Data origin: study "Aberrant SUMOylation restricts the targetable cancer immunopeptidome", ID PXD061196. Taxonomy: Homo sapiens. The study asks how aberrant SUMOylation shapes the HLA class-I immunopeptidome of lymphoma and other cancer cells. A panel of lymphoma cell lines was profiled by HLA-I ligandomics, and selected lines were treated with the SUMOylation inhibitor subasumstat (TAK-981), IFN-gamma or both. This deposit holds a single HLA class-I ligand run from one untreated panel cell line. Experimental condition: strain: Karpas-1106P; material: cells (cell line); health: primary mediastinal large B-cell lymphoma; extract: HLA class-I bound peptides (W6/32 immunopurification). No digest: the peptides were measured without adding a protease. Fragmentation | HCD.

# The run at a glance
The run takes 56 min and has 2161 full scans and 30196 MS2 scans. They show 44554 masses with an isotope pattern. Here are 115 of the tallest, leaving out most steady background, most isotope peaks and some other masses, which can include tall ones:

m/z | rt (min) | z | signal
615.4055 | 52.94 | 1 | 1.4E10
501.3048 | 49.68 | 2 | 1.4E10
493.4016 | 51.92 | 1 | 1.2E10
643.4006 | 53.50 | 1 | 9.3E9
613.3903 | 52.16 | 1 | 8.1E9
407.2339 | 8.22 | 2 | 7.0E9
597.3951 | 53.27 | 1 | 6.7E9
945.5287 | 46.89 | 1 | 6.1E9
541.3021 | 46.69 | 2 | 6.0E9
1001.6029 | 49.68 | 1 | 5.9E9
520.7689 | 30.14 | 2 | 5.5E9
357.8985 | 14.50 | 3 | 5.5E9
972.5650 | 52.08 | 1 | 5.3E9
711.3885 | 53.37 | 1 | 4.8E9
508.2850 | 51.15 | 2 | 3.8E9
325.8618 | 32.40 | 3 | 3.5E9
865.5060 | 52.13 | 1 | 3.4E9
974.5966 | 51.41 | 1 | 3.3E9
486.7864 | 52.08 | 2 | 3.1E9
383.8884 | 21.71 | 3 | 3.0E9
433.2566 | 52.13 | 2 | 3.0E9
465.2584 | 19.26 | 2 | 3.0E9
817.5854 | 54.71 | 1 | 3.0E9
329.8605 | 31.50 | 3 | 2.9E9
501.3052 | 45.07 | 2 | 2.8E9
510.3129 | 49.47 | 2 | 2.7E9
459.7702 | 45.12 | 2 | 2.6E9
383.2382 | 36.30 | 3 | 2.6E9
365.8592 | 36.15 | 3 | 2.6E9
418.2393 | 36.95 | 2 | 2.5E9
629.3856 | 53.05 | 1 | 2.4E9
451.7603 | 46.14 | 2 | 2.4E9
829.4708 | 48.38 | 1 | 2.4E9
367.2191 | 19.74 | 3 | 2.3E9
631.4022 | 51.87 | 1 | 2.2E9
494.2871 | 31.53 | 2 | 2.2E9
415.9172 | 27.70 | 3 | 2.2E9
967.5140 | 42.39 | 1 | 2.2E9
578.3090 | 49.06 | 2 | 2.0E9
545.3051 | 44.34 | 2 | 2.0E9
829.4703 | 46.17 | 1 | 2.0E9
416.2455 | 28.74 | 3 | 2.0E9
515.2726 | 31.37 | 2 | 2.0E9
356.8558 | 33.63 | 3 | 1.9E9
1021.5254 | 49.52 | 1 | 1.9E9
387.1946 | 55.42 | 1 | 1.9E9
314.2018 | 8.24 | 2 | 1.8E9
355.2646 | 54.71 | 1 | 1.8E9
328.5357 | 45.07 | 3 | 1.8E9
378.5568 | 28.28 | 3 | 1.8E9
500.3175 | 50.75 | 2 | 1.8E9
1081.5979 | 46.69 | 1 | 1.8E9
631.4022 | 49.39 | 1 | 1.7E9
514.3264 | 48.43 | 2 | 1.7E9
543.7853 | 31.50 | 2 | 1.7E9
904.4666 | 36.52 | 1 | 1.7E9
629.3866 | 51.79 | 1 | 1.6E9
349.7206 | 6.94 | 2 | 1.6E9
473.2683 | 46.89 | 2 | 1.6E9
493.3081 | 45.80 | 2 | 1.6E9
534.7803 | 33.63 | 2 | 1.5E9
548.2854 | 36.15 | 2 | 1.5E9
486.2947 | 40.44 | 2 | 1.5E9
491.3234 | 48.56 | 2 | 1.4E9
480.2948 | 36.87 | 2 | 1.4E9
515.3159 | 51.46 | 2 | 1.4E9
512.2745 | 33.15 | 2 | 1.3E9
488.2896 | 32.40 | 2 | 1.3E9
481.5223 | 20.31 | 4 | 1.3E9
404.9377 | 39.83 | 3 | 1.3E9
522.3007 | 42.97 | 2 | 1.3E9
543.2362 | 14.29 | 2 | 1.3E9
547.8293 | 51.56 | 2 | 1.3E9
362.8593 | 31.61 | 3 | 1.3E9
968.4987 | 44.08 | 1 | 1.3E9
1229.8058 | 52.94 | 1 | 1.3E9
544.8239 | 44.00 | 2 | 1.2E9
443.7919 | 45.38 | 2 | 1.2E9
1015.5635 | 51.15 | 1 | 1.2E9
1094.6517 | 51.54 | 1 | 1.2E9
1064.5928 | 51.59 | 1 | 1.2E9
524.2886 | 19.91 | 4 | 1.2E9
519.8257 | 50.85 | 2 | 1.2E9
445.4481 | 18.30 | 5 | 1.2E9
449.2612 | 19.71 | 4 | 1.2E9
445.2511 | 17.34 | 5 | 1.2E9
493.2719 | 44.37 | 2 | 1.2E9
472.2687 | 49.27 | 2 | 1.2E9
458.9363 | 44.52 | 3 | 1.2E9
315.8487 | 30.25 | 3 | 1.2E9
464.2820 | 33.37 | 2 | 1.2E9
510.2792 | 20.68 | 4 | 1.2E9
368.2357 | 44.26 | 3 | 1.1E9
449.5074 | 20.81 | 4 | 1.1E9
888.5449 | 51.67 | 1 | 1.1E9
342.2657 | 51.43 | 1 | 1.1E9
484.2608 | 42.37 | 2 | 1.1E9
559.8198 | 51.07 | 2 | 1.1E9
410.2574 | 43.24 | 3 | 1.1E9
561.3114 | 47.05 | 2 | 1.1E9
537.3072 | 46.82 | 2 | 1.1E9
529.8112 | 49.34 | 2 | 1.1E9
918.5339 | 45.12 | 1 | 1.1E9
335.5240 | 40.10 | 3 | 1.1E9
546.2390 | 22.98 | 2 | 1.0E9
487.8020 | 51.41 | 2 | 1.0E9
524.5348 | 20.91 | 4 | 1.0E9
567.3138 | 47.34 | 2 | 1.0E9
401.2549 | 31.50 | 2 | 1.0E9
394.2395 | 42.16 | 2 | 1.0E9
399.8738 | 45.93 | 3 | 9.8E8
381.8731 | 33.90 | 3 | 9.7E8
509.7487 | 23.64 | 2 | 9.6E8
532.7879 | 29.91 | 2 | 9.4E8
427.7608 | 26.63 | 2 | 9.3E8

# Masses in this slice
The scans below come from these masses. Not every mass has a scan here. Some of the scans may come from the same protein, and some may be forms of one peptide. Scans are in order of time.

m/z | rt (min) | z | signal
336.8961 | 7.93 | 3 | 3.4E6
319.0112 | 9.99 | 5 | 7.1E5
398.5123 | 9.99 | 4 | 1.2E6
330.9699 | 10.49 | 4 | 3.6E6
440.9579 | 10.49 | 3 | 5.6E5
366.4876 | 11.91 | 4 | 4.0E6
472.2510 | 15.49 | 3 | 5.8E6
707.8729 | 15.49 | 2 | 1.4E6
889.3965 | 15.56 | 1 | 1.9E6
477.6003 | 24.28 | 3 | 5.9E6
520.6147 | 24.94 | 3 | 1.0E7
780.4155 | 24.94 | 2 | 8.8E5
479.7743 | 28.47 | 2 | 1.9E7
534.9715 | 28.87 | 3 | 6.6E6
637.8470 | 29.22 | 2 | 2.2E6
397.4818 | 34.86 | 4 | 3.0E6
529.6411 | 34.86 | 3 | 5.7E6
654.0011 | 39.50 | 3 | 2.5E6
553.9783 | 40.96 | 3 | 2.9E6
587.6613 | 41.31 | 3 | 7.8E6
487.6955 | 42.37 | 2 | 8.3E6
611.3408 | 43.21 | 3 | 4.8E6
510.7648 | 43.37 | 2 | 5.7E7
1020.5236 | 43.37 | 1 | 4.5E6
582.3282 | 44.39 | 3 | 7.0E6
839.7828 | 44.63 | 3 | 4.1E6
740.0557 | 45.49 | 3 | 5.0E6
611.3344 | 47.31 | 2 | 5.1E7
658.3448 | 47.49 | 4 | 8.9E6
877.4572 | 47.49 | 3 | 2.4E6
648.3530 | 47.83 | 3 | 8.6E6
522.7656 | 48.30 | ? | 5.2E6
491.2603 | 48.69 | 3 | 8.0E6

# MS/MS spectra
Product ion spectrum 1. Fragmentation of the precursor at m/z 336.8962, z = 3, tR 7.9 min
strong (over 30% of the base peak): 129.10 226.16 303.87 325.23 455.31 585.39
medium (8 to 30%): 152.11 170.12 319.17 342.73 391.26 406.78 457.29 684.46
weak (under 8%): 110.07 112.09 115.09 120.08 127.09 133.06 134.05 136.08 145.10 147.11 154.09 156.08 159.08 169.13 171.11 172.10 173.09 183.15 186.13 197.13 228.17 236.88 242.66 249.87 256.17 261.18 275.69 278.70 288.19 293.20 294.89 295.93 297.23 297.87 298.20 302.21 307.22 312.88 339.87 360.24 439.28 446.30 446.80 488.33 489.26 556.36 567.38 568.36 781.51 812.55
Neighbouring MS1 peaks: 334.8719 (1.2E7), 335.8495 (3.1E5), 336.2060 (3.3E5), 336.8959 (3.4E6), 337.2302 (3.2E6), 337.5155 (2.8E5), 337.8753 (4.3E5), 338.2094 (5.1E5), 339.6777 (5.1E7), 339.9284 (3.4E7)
Matched peaks: y1 (147.11); y3 (360.24); y4 (488.33); y5 (585.39); y5++ (293.20); y6 (684.46); y6++ (342.73); y7 (812.55); y7++ (406.78); y8++ (455.31); y8+++ (303.87); b2 (197.13); b3 (325.23); b5++ (261.18); y1-H2O (129.10); y5-NH3 (568.36); y8-NH3++ (446.80); b3-H2O (307.22); a2 (169.13); a3 (297.23); int. KG (186.13); int. PK (226.16); int. KV (228.17); int. PKGR (439.28); R-NH3 immonium (112.09)
Leading candidate: VPKVPKGRK
Confidence: 99%
Other contenders: none found

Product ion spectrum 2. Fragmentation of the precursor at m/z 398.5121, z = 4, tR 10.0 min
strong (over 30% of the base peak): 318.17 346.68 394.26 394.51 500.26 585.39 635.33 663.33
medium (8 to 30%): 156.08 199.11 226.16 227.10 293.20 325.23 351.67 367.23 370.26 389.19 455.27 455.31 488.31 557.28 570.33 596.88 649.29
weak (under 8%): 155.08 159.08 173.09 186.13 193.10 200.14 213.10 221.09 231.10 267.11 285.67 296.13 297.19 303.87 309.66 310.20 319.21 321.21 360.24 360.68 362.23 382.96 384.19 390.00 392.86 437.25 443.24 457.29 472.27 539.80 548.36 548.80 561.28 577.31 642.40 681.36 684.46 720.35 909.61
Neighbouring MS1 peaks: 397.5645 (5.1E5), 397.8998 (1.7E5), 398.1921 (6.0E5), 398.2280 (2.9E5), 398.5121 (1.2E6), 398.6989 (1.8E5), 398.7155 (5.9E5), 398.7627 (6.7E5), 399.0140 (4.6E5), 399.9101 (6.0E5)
Compared with scan 1, the neutral mass is about 582.35 Da heavier. The peaks in common include that scan's y3, y5, y5++, y6, y8++ and y8+++.
Matched peaks: y3 (360.24); y5 (585.39); y5++ (293.20); y6 (684.46); y8 (909.61); y8++ (455.31); y8+++ (303.87); y10++ (548.36); y11++ (596.88); y14+++ (488.31); b2 (200.14); precursor-NH3++++ (394.26); int. AKP (297.19); int. VPK (325.23); precursor-NH3++++ iso1 (394.51)
Leading candidate: KAAKPSVPKVPKGRK
Confidence: 99%
Other contenders: none found

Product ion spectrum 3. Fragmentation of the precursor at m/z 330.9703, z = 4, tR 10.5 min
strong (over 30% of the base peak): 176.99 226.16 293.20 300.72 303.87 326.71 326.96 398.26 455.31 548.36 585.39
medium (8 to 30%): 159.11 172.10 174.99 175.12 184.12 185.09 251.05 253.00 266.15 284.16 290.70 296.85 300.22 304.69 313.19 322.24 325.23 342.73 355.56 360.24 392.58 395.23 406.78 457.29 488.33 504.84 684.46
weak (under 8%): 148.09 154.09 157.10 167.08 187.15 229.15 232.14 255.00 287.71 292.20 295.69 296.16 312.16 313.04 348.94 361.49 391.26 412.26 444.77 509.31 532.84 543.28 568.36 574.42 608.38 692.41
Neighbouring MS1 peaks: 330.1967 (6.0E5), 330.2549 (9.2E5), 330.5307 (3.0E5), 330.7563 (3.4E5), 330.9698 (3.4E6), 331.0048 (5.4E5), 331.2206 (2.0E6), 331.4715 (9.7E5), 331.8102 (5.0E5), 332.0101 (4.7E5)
Compared with scan 2, the neutral mass is about 270.17 Da lighter. Shared peaks include that scan's y3, y5, y5++, y6, y8++, y8+++ and y10++. Shifted by that mass, divided by the ion's charge: scan 2's y14+++ to 398.26 (y11+++ here).
Matched peaks: y3 (360.24); y4 (488.33); y5 (585.39); y5++ (293.20); y6 (684.46); y6++ (342.73); y7++ (406.78); y8++ (455.31); y8+++ (303.87); y9++ (504.84); y10++ (548.36); y11+++ (398.26); b2 (226.16); b3 (313.19); b3++ (157.10); b4 (412.26); b5 (509.31); y5-NH3 (568.36); b3-NH3 (296.16); b3-H2O++ (148.09); b4-NH3 (395.23); precursor-NH3++++ (326.71); int. PS-H2O (167.08); int. PS (185.09); int. PSV-H2O (266.15); int. PSV (284.16); int. VPK (325.23); int. PSVPKV (608.38); precursor-NH3++++ iso1 (326.96)
Leading candidate: KPSVPKVPKGRK
Confidence: 99%
Other contenders: none found

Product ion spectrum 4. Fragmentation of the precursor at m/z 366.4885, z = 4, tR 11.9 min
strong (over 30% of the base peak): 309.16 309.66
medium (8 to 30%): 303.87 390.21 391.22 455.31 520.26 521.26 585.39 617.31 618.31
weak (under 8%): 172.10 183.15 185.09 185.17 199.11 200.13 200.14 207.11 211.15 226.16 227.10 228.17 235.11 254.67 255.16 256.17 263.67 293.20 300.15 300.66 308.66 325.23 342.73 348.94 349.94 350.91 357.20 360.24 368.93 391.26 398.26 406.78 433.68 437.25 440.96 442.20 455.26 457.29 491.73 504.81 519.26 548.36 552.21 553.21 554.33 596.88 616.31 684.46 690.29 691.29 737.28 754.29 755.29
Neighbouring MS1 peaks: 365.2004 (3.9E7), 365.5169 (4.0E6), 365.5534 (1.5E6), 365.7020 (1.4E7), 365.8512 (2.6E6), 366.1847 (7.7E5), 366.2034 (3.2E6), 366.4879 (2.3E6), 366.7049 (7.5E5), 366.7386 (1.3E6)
Compared with scan 2, this peptide measures about 128.09 Da lighter. Recurring here: scan 2's y3, y5, y5++, y6, y8++, y8+++, y10++ and y11++.
Matched peaks: y3 (360.24); y5 (585.39); y5++ (293.20); y6 (684.46); y6++ (342.73); y7++ (406.78); y8++ (455.31); y8+++ (303.87); y10++ (548.36); y11++ (596.88); y11+++ (398.26); y12+++ (440.96); b5 (455.26); b6 (554.33); b5-H2O (437.25)
Leading candidate: AAKPSVPKVPKGRK
Confidence: 99%
Other contenders: none found

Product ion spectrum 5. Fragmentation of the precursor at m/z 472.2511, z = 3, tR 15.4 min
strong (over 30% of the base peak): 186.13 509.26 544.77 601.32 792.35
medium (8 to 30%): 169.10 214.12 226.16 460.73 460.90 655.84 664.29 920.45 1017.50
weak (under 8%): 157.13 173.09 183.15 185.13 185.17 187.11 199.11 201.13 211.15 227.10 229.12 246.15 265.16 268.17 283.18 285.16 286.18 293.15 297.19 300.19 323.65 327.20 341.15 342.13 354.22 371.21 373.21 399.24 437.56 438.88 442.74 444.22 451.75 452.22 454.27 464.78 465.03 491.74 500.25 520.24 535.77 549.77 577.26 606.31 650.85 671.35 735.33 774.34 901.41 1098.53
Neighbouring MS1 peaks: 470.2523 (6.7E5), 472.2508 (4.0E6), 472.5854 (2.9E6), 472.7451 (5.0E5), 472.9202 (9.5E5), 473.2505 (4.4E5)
Matched peaks: y4 (520.24); y5 (577.26); y6 (664.29); y7 (735.33); y8 (792.35); y9 (920.45); y9++ (460.73); y10 (1017.50); y10++ (509.26); y11++ (544.77); y12++ (601.32); y13++ (650.85); b2 (214.12); b3 (327.20); y6-H2O++ (323.65); y8-H2O (774.34); y9-NH3++ (452.22); y10-H2O++ (500.25); y11-H2O++ (535.77); a2 (186.13); int. LA-CO (157.13); int. AP (169.10); int. LA (185.13); int. PK (226.16); int. PKG (283.18); int. APK (297.19); int. APKG (354.22); int. GTRE (444.22)
Leading candidate: NVLAPKGASGTRED
Confidence: 99%
Other contenders: none found

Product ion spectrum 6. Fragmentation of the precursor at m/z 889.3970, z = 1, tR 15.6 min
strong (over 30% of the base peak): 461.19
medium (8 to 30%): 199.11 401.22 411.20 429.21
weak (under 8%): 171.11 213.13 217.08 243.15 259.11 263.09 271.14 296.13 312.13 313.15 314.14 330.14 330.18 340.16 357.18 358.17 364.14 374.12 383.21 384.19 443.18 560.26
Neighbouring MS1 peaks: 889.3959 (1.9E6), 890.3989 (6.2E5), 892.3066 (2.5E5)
Matched peaks: y2 (263.09); y3 (364.14); y4 (461.19); y5 (560.26); b5 (330.14); b6 (429.21); y4-H2O (443.18); b5-H2O (312.13); b6-H2O (411.20); a6 (401.22); int. PT-CO (171.11); int. PT (199.11); int. TD (217.08); int. SGGG (259.11); int. GGGV (271.14); int. PTD-H2O (296.13); int. PTD (314.14)
Leading candidate: ASGGGVPTDE
Confidence: 90%
Other contenders: none found

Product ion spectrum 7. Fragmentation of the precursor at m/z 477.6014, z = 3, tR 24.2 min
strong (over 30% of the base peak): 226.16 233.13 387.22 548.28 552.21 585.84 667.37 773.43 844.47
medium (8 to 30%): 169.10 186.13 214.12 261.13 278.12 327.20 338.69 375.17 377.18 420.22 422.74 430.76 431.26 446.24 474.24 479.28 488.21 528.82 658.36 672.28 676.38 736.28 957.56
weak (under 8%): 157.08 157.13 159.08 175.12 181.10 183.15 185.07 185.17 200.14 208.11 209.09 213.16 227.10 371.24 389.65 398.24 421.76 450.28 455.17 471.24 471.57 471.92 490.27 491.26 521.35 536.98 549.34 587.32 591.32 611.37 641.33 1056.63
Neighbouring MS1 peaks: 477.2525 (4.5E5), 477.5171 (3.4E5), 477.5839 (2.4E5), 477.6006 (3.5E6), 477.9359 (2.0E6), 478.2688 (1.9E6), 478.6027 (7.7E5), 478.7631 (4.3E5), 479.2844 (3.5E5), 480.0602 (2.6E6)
Matched peaks: y1 (175.12); y4 (420.22); y5 (491.26); y6 (548.28); y7 (676.38); y7++ (338.69); y8 (773.43); y8++ (387.22); y9 (844.47); y9++ (422.74); y10 (957.56); y10++ (479.28); y11 (1056.63); y11++ (528.82); y12++ (585.84); y13++ (667.37); b2 (261.13); b3 (375.17); b4 (474.24); b5 (587.32); b6 (658.36); b6-NH3 (641.33); a2 (233.13); a4 (446.24); int. AS (159.08); int. AP (169.10); int. VL-CO (185.17); int. KG (186.13); int. VL (213.16); int. NV (214.12); int. PK (226.16); int. YN (278.12); int. NVL (327.20); int. YNV (377.18); int. NVLA (398.24); int. YNVL (490.27)
Leading candidate: PYNVLAPKGASGTR
Confidence: 99%
Other contenders: none found

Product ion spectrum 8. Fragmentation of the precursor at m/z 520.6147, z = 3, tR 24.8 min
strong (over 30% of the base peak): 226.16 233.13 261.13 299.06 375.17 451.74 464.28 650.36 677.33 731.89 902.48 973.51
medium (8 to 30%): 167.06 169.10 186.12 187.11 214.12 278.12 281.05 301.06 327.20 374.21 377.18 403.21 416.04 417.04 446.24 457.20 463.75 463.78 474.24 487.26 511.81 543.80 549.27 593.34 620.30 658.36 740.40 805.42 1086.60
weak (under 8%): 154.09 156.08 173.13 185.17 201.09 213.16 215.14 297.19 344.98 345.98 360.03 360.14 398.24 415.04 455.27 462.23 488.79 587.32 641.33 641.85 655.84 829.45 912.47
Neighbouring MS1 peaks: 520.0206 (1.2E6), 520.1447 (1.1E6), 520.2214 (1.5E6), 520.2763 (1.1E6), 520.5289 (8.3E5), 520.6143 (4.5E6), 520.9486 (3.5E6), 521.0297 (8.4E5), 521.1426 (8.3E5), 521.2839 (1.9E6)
Relative to scan 7, this peptide measures about 129.04 Da heavier. Shared peaks include scan 7's b2, b3, b4, b5 and b6. Shifted by that mass, divided by the ion's charge: that scan's y4 to 549.27 (y5 here), y5 to 620.30 (y6 here), y6 to 677.33 (y7 here), y7 to 805.42 (y8 here), y7++ to 403.21 (y8++ here).
Matched peaks: y4 (462.23); y5 (549.27); y6 (620.30); y7 (677.33); y8 (805.42); y8++ (403.21); y9 (902.48); y9++ (451.74); y10 (973.51); y10++ (487.26); y11 (1086.60); y11++ (543.80); y12++ (593.34); y13++ (650.36); y14++ (731.89); b2 (261.13); b3 (375.17); b4 (474.24); b5 (587.32); b6 (658.36); y13-NH3++ (641.85); b6-NH3 (641.33); a2 (233.13); a4 (446.24); int. AP (169.10); int. VL-CO (185.17); int. KG (186.12); int. VL (213.16); int. NV (214.12); int. PK (226.16); int. YN (278.12); int. APK (297.19); int. NVL (327.20); int. YNV (377.18); int. NVLA (398.24)
Leading candidate: PYNVLAPKGASGTRE
Confidence: 99%
Other contenders: none found

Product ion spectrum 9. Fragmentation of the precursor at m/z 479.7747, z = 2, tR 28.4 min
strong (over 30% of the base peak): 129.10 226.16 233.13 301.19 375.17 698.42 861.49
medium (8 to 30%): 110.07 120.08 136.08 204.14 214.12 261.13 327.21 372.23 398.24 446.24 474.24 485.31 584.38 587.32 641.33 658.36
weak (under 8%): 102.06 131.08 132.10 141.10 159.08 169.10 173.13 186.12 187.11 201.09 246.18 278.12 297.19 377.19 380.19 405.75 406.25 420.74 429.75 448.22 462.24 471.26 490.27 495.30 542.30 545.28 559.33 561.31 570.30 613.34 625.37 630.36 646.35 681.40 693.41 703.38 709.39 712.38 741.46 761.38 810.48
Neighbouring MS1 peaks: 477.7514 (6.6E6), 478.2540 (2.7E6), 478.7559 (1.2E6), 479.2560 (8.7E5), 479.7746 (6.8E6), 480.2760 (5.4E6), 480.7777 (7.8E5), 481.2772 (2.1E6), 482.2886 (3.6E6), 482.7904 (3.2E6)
Relative to scan 7, this peptide measures about 472.25 Da lighter. The peaks in common include scan 7's b2, b3, b4, b5 and b6. Moved by the same mass: that scan's y7 to 204.14 (y2 here), y8 to 301.19 (y3 here), y9 to 372.23 (y4 here), y10 to 485.31 (y5 here), y11 to 584.38 (y6 here).
Matched peaks: y2 (204.14); y3 (301.19); y4 (372.23); y5 (485.31); y6 (584.38); y7 (698.42); y8 (861.49); b2 (261.13); b3 (375.17); b4 (474.24); b5 (587.32); b6 (658.36); y2-H2O (186.12); y2-NH3 (187.11); y7-NH3 (681.40); b5-NH3 (570.30); b6-NH3 (641.33); a2 (233.13); a4 (446.24); a6 (630.36); precursor-NH3++ (471.26); int. AP-CO (141.10); int. AP (169.10); int. NV (214.12); int. PK (226.16); int. YN (278.12); int. APK (297.19); int. NVL (327.21); int. YNV (377.19); int. NVLA (398.24); int. YNVL (490.27); Y immonium (136.08)
Leading candidate: PYNVLAPKG
Confidence: 98%
Other contenders: none found

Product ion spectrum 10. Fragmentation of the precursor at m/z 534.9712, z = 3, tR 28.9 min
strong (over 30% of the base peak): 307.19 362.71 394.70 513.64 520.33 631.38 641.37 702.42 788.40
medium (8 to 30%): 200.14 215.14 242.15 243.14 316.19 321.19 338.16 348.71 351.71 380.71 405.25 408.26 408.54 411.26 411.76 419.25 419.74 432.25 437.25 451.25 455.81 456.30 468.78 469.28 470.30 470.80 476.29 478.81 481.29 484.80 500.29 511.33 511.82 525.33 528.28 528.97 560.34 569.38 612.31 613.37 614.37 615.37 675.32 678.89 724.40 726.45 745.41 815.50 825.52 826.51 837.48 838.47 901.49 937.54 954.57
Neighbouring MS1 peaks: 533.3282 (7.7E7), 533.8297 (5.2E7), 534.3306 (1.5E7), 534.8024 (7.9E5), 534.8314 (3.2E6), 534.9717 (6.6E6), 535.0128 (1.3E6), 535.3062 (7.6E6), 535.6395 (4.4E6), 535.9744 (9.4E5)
Matched peaks: y4 (432.25); y5 (560.34); y6 (631.38); y6++ (316.19); y7 (702.42); y7++ (351.71); y8 (815.50); y8++ (408.26); y13++ (745.41); b2 (243.14); b4 (528.28); b5 (641.37); b5++ (321.19); b6 (788.40); b6++ (394.70); b7 (901.49); b7++ (451.25); b12++ (678.89); y6-H2O (613.37); y6-H2O++ (307.19); b6-CH4SO (724.40); b7-CH4SO (837.48); a2 (215.14); a4 (500.29); precursor-CH4SO+++ (513.64); precursor-H2O+++ (528.97)
Leading candidate: LEREIM[Oxidation]LAAKKGLD
Confidence: 99%
Other contenders: none found

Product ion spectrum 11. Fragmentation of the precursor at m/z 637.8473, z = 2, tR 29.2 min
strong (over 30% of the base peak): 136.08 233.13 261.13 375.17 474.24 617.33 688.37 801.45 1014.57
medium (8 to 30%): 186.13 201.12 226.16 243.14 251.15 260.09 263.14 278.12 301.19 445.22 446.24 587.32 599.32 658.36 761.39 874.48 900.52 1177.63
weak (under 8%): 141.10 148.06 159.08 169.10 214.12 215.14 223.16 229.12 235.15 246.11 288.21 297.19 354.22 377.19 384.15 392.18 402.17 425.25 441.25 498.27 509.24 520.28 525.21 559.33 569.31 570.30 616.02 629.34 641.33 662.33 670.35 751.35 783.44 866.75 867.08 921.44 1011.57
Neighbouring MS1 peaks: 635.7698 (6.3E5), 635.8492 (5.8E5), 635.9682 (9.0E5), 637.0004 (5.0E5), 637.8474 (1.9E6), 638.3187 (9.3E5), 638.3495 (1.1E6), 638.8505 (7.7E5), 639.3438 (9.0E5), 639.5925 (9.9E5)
Against scan 7, this peptide measures about 156.10 Da lighter. The peaks in common include that scan's b2, b3, b4, b5 and b6. Shifted by that mass: scan 7's y6 to 392.18 (y5 here), y7 to 520.28 (y6 here), y8 to 617.33 (y7 here), y9 to 688.37 (y8 here), y10 to 801.45 (y9 here).
Matched peaks: y5 (392.18); y6 (520.28); y7 (617.33); y8 (688.37); y9 (801.45); y10 (900.52); y11 (1014.57); y12 (1177.63); b2 (261.13); b3 (375.17); b4 (474.24); b5 (587.32); b6 (658.36); b10 (1011.57); y2-H2O (159.08); y3-H2O (246.11); y7-H2O (599.32); y8-H2O (670.35); y9-H2O (783.44); b5-H2O (569.31); b5-NH3 (570.30); b6-NH3 (641.33); a2 (233.13); a4 (446.24); a5 (559.33); precursor-NH3++ (629.34); int. AP-CO (141.10); int. AP (169.10); int. KG (186.13); int. NV (214.12); int. PK (226.16); int. YN (278.12); int. APK (297.19); int. APKG (354.22); int. YNV (377.19); int. PKGAS (441.25); int. PKGASG (498.27); Y immonium (136.08)
Leading candidate: PYNVLAPKGASGT
Confidence: 99%
Other contenders: none found

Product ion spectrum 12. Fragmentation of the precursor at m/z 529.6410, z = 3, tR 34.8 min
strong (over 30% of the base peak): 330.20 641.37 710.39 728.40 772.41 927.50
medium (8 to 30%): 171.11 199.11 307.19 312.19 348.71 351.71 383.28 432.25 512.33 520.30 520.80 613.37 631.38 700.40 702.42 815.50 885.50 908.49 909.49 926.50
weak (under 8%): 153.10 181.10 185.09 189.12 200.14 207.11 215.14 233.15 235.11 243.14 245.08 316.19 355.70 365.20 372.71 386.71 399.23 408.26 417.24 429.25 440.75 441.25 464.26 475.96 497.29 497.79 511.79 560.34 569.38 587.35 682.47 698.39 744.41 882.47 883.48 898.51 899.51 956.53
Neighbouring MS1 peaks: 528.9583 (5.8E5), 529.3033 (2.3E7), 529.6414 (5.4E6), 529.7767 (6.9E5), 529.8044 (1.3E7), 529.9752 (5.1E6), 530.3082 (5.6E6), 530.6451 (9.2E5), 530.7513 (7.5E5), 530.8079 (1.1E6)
Against scan 10, the neutral mass is about 15.99 Da lighter. Shared peaks include that scan's y4, y5, y6, y6++, y7, y7++, y8 and y8++. Shifted by that mass, divided by the ion's charge: that scan's b6 to 772.41, b6++ to 386.71, b7 to 885.50.
Matched peaks: y4 (432.25); y5 (560.34); y6 (631.38); y6++ (316.19); y7 (702.42); y7++ (351.71); y8 (815.50); y8++ (408.26); b2 (243.14); b3 (399.23); b5 (641.37); b6 (772.41); b6++ (386.71); b7 (885.50); b8 (956.53); y6-H2O (613.37); y6-H2O++ (307.19); a2 (215.14); a6 (744.41); int. GL (171.11); int. AK (200.14)
Leading candidate: LEREIMLAAKKGLD
Confidence: 99%
Other contenders: none found

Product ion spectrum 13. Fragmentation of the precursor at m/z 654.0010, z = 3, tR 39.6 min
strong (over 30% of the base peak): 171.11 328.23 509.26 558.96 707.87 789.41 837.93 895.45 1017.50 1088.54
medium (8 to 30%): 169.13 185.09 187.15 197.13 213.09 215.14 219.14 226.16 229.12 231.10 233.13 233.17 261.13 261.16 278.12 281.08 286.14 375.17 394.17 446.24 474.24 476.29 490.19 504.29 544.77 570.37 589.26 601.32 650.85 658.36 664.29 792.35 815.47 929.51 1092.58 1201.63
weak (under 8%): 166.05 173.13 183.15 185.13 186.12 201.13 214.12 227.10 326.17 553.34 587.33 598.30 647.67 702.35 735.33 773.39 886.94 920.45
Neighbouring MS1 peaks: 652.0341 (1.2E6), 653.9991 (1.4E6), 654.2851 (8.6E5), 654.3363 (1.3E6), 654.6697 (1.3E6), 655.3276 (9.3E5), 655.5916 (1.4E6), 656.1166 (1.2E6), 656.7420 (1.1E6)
Against scan 5, this peptide measures about 545.25 Da heavier. Recurring here: that scan's y7, y8, y9, y10, y10++, y11++, y12++ and y13++.
Matched peaks: y6 (664.29); y7 (735.33); y8 (792.35); y9 (920.45); y10 (1017.50); y10++ (509.26); y11 (1088.54); y11++ (544.77); y12 (1201.63); y12++ (601.32); y13++ (650.85); y14++ (707.87); y15++ (789.41); y16++ (837.93); y16+++ (558.96); y17++ (895.45); b2 (171.11); b3 (286.14); y17-NH3++ (886.94); int. DP-CO (185.09); int. LA (185.13); int. KG (186.12); int. LD-CO (201.13); int. DP (213.09); int. NV (214.12); int. PK (226.16); int. LD (229.12); int. PY-CO (233.13); int. PY (261.13); int. YN (278.12); int. LDP (326.17); int. PYN (375.17); int. PYNV (474.24); int. DPYN (490.19); int. PYNVL (587.33); int. PYNVLA (658.36)
Leading candidate: GLDPYNVLAPKGASGTRED
Confidence: 99%
Other contenders: none found

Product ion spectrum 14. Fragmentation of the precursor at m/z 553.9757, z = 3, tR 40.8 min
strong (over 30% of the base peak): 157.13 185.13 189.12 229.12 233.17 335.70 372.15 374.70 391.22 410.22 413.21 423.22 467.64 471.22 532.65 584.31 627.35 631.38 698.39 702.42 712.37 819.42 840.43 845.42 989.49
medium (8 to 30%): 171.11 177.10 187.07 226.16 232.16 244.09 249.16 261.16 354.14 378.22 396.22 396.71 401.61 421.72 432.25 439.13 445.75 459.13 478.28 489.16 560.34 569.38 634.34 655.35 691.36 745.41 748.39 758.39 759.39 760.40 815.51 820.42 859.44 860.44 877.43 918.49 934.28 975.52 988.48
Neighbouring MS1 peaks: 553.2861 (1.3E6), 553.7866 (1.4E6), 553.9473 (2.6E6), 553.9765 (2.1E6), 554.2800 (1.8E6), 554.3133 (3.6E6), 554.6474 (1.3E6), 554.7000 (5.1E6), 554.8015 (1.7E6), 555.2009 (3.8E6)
Compared with scan 10, this peptide measures about 57.01 Da heavier. Recurring here: scan 10's y4, y5, y6, y7, y8 and y13++. Shifted by that mass, divided by the ion's charge: that scan's b5 to 698.39 (b6 here), b6 to 845.42 (b7 here), b6++ to 423.22 (b7++ here).
Matched peaks: y4 (432.25); y5 (560.34); y6 (631.38); y7 (702.42); y8 (815.51); y13++ (745.41); b2 (171.11); b6 (698.39); b7 (845.42); b7++ (423.22); y2-H2O (229.12); precursor-CH4SO+++ (532.65)
Leading candidate: GLEREIM[Oxidation]LAAKKGLD
Confidence: 90%
Other contenders: none found

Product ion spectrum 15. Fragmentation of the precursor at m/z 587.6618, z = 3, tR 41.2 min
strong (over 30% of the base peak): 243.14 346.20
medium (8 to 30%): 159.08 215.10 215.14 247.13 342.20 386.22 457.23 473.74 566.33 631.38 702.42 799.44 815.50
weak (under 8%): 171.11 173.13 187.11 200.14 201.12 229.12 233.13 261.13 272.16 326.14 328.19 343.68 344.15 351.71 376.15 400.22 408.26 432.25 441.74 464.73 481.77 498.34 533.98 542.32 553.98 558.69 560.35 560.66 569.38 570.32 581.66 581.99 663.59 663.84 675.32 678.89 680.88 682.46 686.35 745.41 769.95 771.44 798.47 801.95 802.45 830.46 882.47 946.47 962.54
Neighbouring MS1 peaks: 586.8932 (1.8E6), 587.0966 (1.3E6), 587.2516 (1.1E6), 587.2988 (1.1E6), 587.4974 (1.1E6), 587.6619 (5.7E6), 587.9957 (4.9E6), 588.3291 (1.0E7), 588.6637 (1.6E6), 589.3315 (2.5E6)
Compared with scan 14, this peptide measures about 101.06 Da heavier. The peaks in common include scan 14's y4, y5, y6, y7, y8 and y13++. Moved by the same mass, divided by the ion's charge: scan 14's b6 to 799.44 (b7 here), b7 to 946.47 (b8 here), b7++ to 473.74 (b8++ here).
Matched peaks: y2 (247.13); y4 (432.25); y5 (560.35); y6 (631.38); y7 (702.42); y7++ (351.71); y8 (815.50); y8++ (408.26); y9 (962.54); y9++ (481.77); y12++ (680.88); y13++ (745.41); y14++ (801.95); y15++ (830.46); y15+++ (553.98); b2 (159.08); b3 (272.16); b6 (686.35); b6++ (343.68); b7 (799.44); b7++ (400.22); b8 (946.47); b8++ (473.74); y2-H2O (229.12); y14-CH4SO++ (769.95); y15-CH4SO++ (798.47); b8-CH4SO (882.47); b8-H2O++ (464.73); a7 (771.44); precursor-CH4SO+++ (566.33); precursor-H2O+++ (581.66); precursor-NH3+++ (581.99); y14++ iso1 (802.45)
Leading candidate: TGLEREIM[Oxidation]LAAKKGLD
Confidence: 99%
Other contenders: none found

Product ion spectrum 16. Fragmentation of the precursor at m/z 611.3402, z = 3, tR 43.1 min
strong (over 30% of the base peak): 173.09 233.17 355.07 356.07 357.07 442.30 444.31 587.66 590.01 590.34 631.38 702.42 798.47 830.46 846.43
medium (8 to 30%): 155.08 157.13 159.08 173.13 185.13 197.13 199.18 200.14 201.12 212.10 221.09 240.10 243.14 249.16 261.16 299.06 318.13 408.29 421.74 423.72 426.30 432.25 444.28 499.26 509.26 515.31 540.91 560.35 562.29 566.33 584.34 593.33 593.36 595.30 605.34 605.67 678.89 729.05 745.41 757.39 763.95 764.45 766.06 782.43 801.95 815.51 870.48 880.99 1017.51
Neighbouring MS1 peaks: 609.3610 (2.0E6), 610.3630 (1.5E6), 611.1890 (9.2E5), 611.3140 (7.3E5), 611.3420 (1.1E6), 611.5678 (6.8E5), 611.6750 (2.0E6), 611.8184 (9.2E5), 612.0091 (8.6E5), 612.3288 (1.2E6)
Compared with scan 15, the neutral mass is about 71.04 Da heavier. Shared peaks include that scan's y4, y5, y6, y7, y8, y13++, y14++ and y15++. Moved by the same mass, divided by the ion's charge: that scan's b6 to 757.39 (b7 here), b7 to 870.48 (b8 here), b8 to 1017.51 (b9 here), b8++ to 509.26 (b9++ here).
Matched peaks: y4 (432.25); y5 (560.35); y6 (631.38); y7 (702.42); y8 (815.51); y13++ (745.41); y14++ (801.95); y15++ (830.46); y16++ (880.99); y16+++ (587.66); b2 (173.09); b7 (757.39); b8 (870.48); b9 (1017.51); b9++ (509.26); y15-CH4SO++ (798.47); b2-H2O (155.08); b3-H2O (212.10); precursor-CH4SO+++ (590.01); precursor-H2O+++ (605.34); precursor-CH4SO+++ iso1 (590.34); precursor-H2O+++ iso1 (605.67)
Leading candidate: ATGLEREIM[Oxidation]LAAKKGLD
Confidence: 99%
Other contenders: none found

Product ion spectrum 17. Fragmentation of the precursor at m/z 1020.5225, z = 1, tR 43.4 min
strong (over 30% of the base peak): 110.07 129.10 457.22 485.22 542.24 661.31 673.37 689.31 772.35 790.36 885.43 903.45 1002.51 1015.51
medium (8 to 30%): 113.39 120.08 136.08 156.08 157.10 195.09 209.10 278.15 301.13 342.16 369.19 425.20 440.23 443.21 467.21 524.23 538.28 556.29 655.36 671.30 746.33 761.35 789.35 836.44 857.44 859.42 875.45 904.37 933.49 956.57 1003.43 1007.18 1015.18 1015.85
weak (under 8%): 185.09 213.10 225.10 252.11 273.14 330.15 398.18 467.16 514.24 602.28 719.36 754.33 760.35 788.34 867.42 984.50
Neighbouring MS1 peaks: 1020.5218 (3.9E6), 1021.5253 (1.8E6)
Matched peaks: y6 (673.37); y7 (836.44); y8 (933.49); b2 (185.09); b4 (485.22); b5 (542.24); b6 (689.31); b7 (790.36); b8 (903.45); y6-H2O (655.36); b4-H2O (467.21); b5-H2O (524.23); b6-H2O (671.30); b7-H2O (772.35); b8-H2O (885.43); a2 (157.10); a4 (457.22); a5 (514.24); a6 (661.31); a8 (875.45); precursor-H2O (1002.51); int. HG (195.09); int. YH-CO (273.14); int. YH (301.13); int. HGF (342.16); int. PYH (398.18); int. HGFT (443.21); int. PYHGF (602.28); H immonium (110.07); F immonium (120.08); Y immonium (136.08)
Leading candidate: SPYHGFTIV
Confidence: 99%
Other contenders: none found

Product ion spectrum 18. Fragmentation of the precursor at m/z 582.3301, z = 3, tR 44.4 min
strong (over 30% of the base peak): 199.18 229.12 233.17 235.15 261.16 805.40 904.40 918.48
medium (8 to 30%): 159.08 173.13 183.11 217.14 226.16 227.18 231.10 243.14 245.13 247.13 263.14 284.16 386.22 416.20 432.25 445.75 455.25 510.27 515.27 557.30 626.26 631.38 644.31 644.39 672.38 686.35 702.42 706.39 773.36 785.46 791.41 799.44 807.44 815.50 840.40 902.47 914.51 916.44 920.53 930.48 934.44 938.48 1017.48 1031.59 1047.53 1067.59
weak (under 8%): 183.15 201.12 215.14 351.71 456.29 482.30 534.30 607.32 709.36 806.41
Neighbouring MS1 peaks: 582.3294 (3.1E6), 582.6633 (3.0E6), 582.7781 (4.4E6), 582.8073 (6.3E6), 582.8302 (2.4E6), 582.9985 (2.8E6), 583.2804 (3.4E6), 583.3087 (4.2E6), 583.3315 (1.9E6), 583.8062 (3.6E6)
Against scan 15, this peptide measures about 16.00 Da lighter. Shared peaks include that scan's b6, b7, y2, y4, y6, y7, y7++ and y8. Shifted by that mass: scan 15's b8 to 930.48.
Matched peaks: y2 (247.13); y4 (432.25); y6 (631.38); y7 (702.42); y7++ (351.71); y8 (815.50); b2 (159.08); b6 (686.35); b7 (799.44); b8 (930.48); y2-H2O (229.12)
Leading candidate: TGLEREIMLAAKKGLD
Confidence: 99%
Other contenders: none found

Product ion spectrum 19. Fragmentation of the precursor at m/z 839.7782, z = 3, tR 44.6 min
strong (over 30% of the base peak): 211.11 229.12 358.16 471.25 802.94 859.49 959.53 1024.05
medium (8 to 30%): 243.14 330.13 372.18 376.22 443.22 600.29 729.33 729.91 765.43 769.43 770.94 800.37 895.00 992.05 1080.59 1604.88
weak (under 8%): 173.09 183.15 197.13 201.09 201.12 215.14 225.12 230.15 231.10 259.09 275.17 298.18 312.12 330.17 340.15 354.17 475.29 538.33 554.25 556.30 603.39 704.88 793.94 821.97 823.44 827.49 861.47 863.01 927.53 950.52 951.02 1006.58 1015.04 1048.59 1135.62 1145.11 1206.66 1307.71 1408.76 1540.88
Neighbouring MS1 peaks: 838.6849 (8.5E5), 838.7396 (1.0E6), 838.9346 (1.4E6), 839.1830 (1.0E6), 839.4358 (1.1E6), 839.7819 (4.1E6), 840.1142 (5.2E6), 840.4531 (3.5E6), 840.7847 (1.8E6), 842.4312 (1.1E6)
Matched peaks: y3 (275.17); y4 (376.22); y5 (475.29); y6 (603.39); y10 (1006.58); y11 (1135.62); y12 (1206.66); y13 (1307.71); y14 (1408.76); y14++ (704.88); y16 (1604.88); y16++ (802.94); y17++ (859.49); y18++ (895.00); y19++ (959.53); y20++ (1024.05); y21++ (1080.59); y22++ (1145.11); b2 (229.12); b3 (358.16); b4 (471.25); b5 (600.29); b6 (729.33); b7 (800.37); y16-CH4SO (1540.88); y16-CH4SO++ (770.94); y16-H2O++ (793.94); y17-CH4SO++ (827.49); y18-CH4SO++ (863.01); y19-CH4SO++ (927.53); y19-H2O++ (950.52); y19-NH3++ (951.02); y20-CH4SO++ (992.05); y20-H2O++ (1015.04); y21-CH4SO++ (1048.59); b2-H2O (211.11); b3-H2O (340.15); a2 (201.12); a3 (330.17); int. TA (173.09); int. PV (197.13); int. EA (201.09); int. EL-CO (215.14); int. EL-H2O (225.12); int. TK (230.15); int. EE-CO (231.10); int. EL (243.14); int. EE (259.09); int. PVT (298.18); int. EEA-H2O (312.12); int. EEA (330.13); int. ELE-H2O (354.17); int. ELE (372.18); int. LEEA (443.22)
Leading candidate: [Acetyl]-SVELEEALPVTTAEGM[Oxidation]AKKVTKAG
Confidence: 99%
Other contenders: none found

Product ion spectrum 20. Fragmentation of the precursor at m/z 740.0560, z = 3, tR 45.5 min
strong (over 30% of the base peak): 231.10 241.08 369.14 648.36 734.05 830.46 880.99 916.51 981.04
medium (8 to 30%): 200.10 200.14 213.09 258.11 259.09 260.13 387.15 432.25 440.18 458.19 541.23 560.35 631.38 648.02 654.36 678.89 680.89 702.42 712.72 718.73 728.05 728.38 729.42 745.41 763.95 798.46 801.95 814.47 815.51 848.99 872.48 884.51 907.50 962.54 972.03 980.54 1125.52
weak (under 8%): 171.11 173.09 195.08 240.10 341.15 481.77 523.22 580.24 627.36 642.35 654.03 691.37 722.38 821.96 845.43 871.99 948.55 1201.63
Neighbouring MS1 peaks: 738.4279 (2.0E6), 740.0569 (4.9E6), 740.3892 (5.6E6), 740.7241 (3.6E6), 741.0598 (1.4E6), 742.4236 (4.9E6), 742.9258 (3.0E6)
Relative to scan 16, the neutral mass is about 386.15 Da heavier. Recurring here: scan 16's y5, y6, y7, y8, y13++, y14++, y15++ and y16++.
Matched peaks: y4 (432.25); y5 (560.35); y6 (631.38); y7 (702.42); y8 (815.51); y9 (962.54); y9++ (481.77); y12++ (680.89); y13++ (745.41); y14++ (801.95); y15++ (830.46); y16++ (880.99); y17++ (916.51); y18++ (980.54); y18+++ (654.03); b2 (259.09); b3 (387.15); b4 (458.19); y15-CH4SO++ (798.46); y15-NH3++ (821.96); y16-CH4SO++ (848.99); y16-H2O++ (871.99); y17-CH4SO++ (884.51); y17-H2O++ (907.50); y18-NH3++ (972.03); b2-H2O (241.08); b3-H2O (369.14); b4-H2O (440.18); b5-H2O (541.23); b10-H2O (1125.52); a2 (231.10); precursor-H2O+++ (734.05); int. GL (171.11); int. AT (173.09); int. QA (200.10); int. AK (200.14); int. EQ-H2O (240.10); int. EQ (258.11); y18+++ iso1 (654.36); y16-H2O++ iso1 (872.48); y18++ iso1 (981.04)
Leading candidate: EEQATGLEREIM[Oxidation]LAAKKGLD
Confidence: 99%
Other contenders: none found

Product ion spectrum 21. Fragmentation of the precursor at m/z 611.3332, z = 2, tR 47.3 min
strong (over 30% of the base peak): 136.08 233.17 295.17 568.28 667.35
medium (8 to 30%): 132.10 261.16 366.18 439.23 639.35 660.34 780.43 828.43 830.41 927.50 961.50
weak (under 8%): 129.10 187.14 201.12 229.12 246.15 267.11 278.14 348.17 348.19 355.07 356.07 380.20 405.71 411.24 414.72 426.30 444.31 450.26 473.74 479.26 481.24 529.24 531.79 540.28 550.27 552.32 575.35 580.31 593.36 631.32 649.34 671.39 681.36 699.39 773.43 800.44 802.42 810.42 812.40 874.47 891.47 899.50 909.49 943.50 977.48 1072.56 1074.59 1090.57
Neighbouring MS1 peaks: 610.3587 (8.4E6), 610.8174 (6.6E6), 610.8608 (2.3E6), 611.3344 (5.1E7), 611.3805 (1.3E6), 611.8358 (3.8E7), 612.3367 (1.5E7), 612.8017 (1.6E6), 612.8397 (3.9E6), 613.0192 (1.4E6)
Matched peaks: y1 (132.10); y2 (295.17); y5 (660.34); y6 (773.43); y7 (874.47); y8 (961.50); y9 (1074.59); b2 (261.16); b3 (348.19); b6 (699.39); b7 (828.43); b7++ (414.72); b8 (927.50); b9 (1090.57); y8-H2O (943.50); b7-H2O (810.42); b7-H2O++ (405.71); b8-H2O (909.49); b9-H2O (1072.56); a2 (233.17); a6 (671.39); a7 (800.44); a8 (899.50); int. LS (201.12); int. EV (229.12); int. HE (267.11); int. HEV-H2O (348.17); int. HEV (366.18); int. LHE (380.20); int. STLH (439.23); int. LHEV (479.26); int. TLHE (481.24); int. HEVY (529.24); Y immonium (136.08)
Leading candidate: FLSTLHEVYL
Confidence: 99%
Other contenders: none found

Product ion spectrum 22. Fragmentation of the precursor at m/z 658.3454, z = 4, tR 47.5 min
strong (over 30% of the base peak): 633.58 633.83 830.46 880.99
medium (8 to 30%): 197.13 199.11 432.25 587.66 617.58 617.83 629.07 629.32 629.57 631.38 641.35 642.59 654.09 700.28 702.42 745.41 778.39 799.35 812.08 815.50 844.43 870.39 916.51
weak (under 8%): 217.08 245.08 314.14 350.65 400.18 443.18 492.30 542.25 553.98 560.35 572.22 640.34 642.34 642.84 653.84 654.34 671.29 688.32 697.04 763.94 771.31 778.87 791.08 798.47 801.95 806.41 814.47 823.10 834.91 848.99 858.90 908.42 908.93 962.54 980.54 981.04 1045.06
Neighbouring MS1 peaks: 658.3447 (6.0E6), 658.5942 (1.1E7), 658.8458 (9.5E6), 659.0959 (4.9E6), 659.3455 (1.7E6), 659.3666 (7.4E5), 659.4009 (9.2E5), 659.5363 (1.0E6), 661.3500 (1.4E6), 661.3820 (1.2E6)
Against scan 20, the neutral mass is about 412.21 Da heavier. The peaks in common include scan 20's y8, y9, y13++, y14++, y15++, y16++, y17++ and y18++. Moved by the same mass: that scan's b2 to 671.29 (b6 here), b3 to 799.35 (b7 here), b4 to 870.39 (b8 here).
Matched peaks: y4 (432.25); y5 (560.35); y6 (631.38); y7 (702.42); y8 (815.50); y9 (962.54); y13++ (745.41); y14++ (801.95); y15++ (830.46); y15+++ (553.98); y16++ (880.99); y16+++ (587.66); y17++ (916.51); y18++ (980.54); y19++ (1045.06); y19+++ (697.04); y22+++ (812.08); y23+++ (844.43); y23++++ (633.58); b2 (197.13); b5 (542.25); b6 (671.29); b7 (799.35); b8 (870.39); b15++ (834.91); y15-CH4SO++ (798.47); y16-CH4SO++ (848.99); precursor-CH4SO++++ (642.34); precursor-H2O++++ (653.84); precursor-NH3++++ (654.09); int. PT (199.11); int. TD (217.08); int. DE (245.08); int. PTD (314.14); int. PTDE (443.18); int. PTDEE (572.22); int. PTDEEQ (700.28); y23++++ iso1 (633.83); precursor-CH4SO++++ iso1 (642.59); precursor-CH4SO++++ iso2 (642.84); precursor-NH3++++ iso1 (654.34); y18++ iso1 (981.04)
Leading candidate: VPTDEEQATGLEREIM[Oxidation]LAAKKGLD
Confidence: 99%
Other contenders: none found

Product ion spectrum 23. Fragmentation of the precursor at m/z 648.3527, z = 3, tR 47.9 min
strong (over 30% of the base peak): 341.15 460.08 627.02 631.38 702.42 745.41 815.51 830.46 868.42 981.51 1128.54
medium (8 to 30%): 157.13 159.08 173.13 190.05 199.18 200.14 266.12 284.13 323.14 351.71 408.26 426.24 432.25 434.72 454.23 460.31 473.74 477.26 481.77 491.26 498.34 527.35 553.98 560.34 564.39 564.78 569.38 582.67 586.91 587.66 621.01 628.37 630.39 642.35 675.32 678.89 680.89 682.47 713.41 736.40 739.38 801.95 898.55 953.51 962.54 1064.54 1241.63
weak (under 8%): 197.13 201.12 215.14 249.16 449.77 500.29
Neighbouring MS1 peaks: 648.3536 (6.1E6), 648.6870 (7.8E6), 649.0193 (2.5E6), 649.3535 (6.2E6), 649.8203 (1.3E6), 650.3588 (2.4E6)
Against scan 16, this peptide measures about 111.04 Da heavier. Shared peaks include that scan's y5, y6, y7, y8, y13++, y14++, y15++ and y16+++. Moved by the same mass, divided by the ion's charge: that scan's b2 to 284.13 (b3 here), b7 to 868.42 (b8 here), b8 to 981.51 (b9 here), b9 to 1128.54 (b10 here), b9++ to 564.78 (b10++ here).
Matched peaks: y4 (432.25); y5 (560.34); y6 (631.38); y7 (702.42); y7++ (351.71); y8 (815.51); y8++ (408.26); y9 (962.54); y9++ (481.77); y12++ (680.89); y13++ (745.41); y14++ (801.95); y15++ (830.46); y15+++ (553.98); y16+++ (587.66); b3 (284.13); b4 (341.15); b5 (454.23); b7 (739.38); b8 (868.42); b8++ (434.72); b9 (981.51); b9++ (491.26); b10 (1128.54); b10++ (564.78); b11 (1241.63); y9-CH4SO (898.55); y9-CH4SO++ (449.77); y13-CH4SO++ (713.41); y13-H2O++ (736.40); b3-H2O (266.12); b4-H2O (323.14); b10-CH4SO (1064.54); a5 (426.24); a9 (953.51); precursor-CH4SO+++ (627.02); precursor-H2O+++ (642.35); int. TG (159.08); int. AK (200.14)
Leading candidate: [Gln->pyro-Glu]-QATGLEREIM[Oxidation]LAAKKGLD
Confidence: 99%
Other contenders: none found

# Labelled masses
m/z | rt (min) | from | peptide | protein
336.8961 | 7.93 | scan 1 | VPKVPKGRK | H1-10
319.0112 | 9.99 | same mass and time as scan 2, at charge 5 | KAAKPSVPKVPKGRK | H1-10
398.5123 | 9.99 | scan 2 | KAAKPSVPKVPKGRK | H1-10
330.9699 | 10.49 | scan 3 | KPSVPKVPKGRK | H1-10
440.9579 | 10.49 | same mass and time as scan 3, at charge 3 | KPSVPKVPKGRK | H1-10
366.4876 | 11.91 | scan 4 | AAKPSVPKVPKGRK | H1-10
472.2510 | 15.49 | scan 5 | NVLAPKGASGTRED | COX5B
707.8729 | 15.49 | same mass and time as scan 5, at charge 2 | NVLAPKGASGTRED | COX5B
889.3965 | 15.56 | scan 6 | ASGGGVPTDE | COX5B
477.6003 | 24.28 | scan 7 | PYNVLAPKGASGTR | COX5B
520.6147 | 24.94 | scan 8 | PYNVLAPKGASGTRE | COX5B
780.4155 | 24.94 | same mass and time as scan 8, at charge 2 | PYNVLAPKGASGTRE | COX5B
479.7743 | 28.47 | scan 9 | PYNVLAPKG | COX5B
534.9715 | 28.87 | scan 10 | LEREIM[Oxidation]LAAKKGLD | COX5B
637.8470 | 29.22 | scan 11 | PYNVLAPKGASGT | COX5B
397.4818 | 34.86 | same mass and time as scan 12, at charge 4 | LEREIMLAAKKGLD | COX5B
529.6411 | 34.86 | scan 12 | LEREIMLAAKKGLD | COX5B
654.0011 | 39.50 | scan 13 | GLDPYNVLAPKGASGTRED | COX5B
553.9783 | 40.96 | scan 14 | GLEREIM[Oxidation]LAAKKGLD | COX5B
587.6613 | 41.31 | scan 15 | TGLEREIM[Oxidation]LAAKKGLD | COX5B
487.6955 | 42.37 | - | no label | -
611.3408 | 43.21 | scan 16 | ATGLEREIM[Oxidation]LAAKKGLD | COX5B
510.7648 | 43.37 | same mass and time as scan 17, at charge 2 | SPYHGFTIV | DCP1A
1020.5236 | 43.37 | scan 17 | SPYHGFTIV | DCP1A
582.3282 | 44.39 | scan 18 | TGLEREIMLAAKKGLD | COX5B
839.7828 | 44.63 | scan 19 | [Acetyl]-SVELEEALPVTTAEGM[Oxidation]AKKVTKAG | H1-10
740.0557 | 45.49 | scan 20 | EEQATGLEREIM[Oxidation]LAAKKGLD | COX5B
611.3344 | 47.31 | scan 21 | FLSTLHEVYL | DCP1A
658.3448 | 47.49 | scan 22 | VPTDEEQATGLEREIM[Oxidation]LAAKKGLD | COX5B
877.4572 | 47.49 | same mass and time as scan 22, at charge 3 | VPTDEEQATGLEREIM[Oxidation]LAAKKGLD | COX5B
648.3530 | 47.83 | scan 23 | [Gln->pyro-Glu]-QATGLEREIM[Oxidation]LAAKKGLD | COX5B
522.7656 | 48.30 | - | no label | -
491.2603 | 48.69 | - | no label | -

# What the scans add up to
- Scans 1, 2, 3, 4 and 19: 5 peptides of Histone H1.10 (H1-10, Q92522). These scans cover residues 2-25 and 199-213 of its 213 residues.
- Scans 5, 6, 7, 8, 9, 10, 11, 12, 13, 14, 15, 16, 18, 20, 22 and 23: 14 peptides of Cytochrome c oxidase subunit 5B, mitochondrial (COX5B, P10606). These scans cover residues 32-76 of its 129 residues.
- Scans 17 and 21: 2 peptides of mRNA-decapping enzyme 1A (DCP1A, Q9NPI6). These scans cover residues 62-70 and 561-570 of its 582 residues.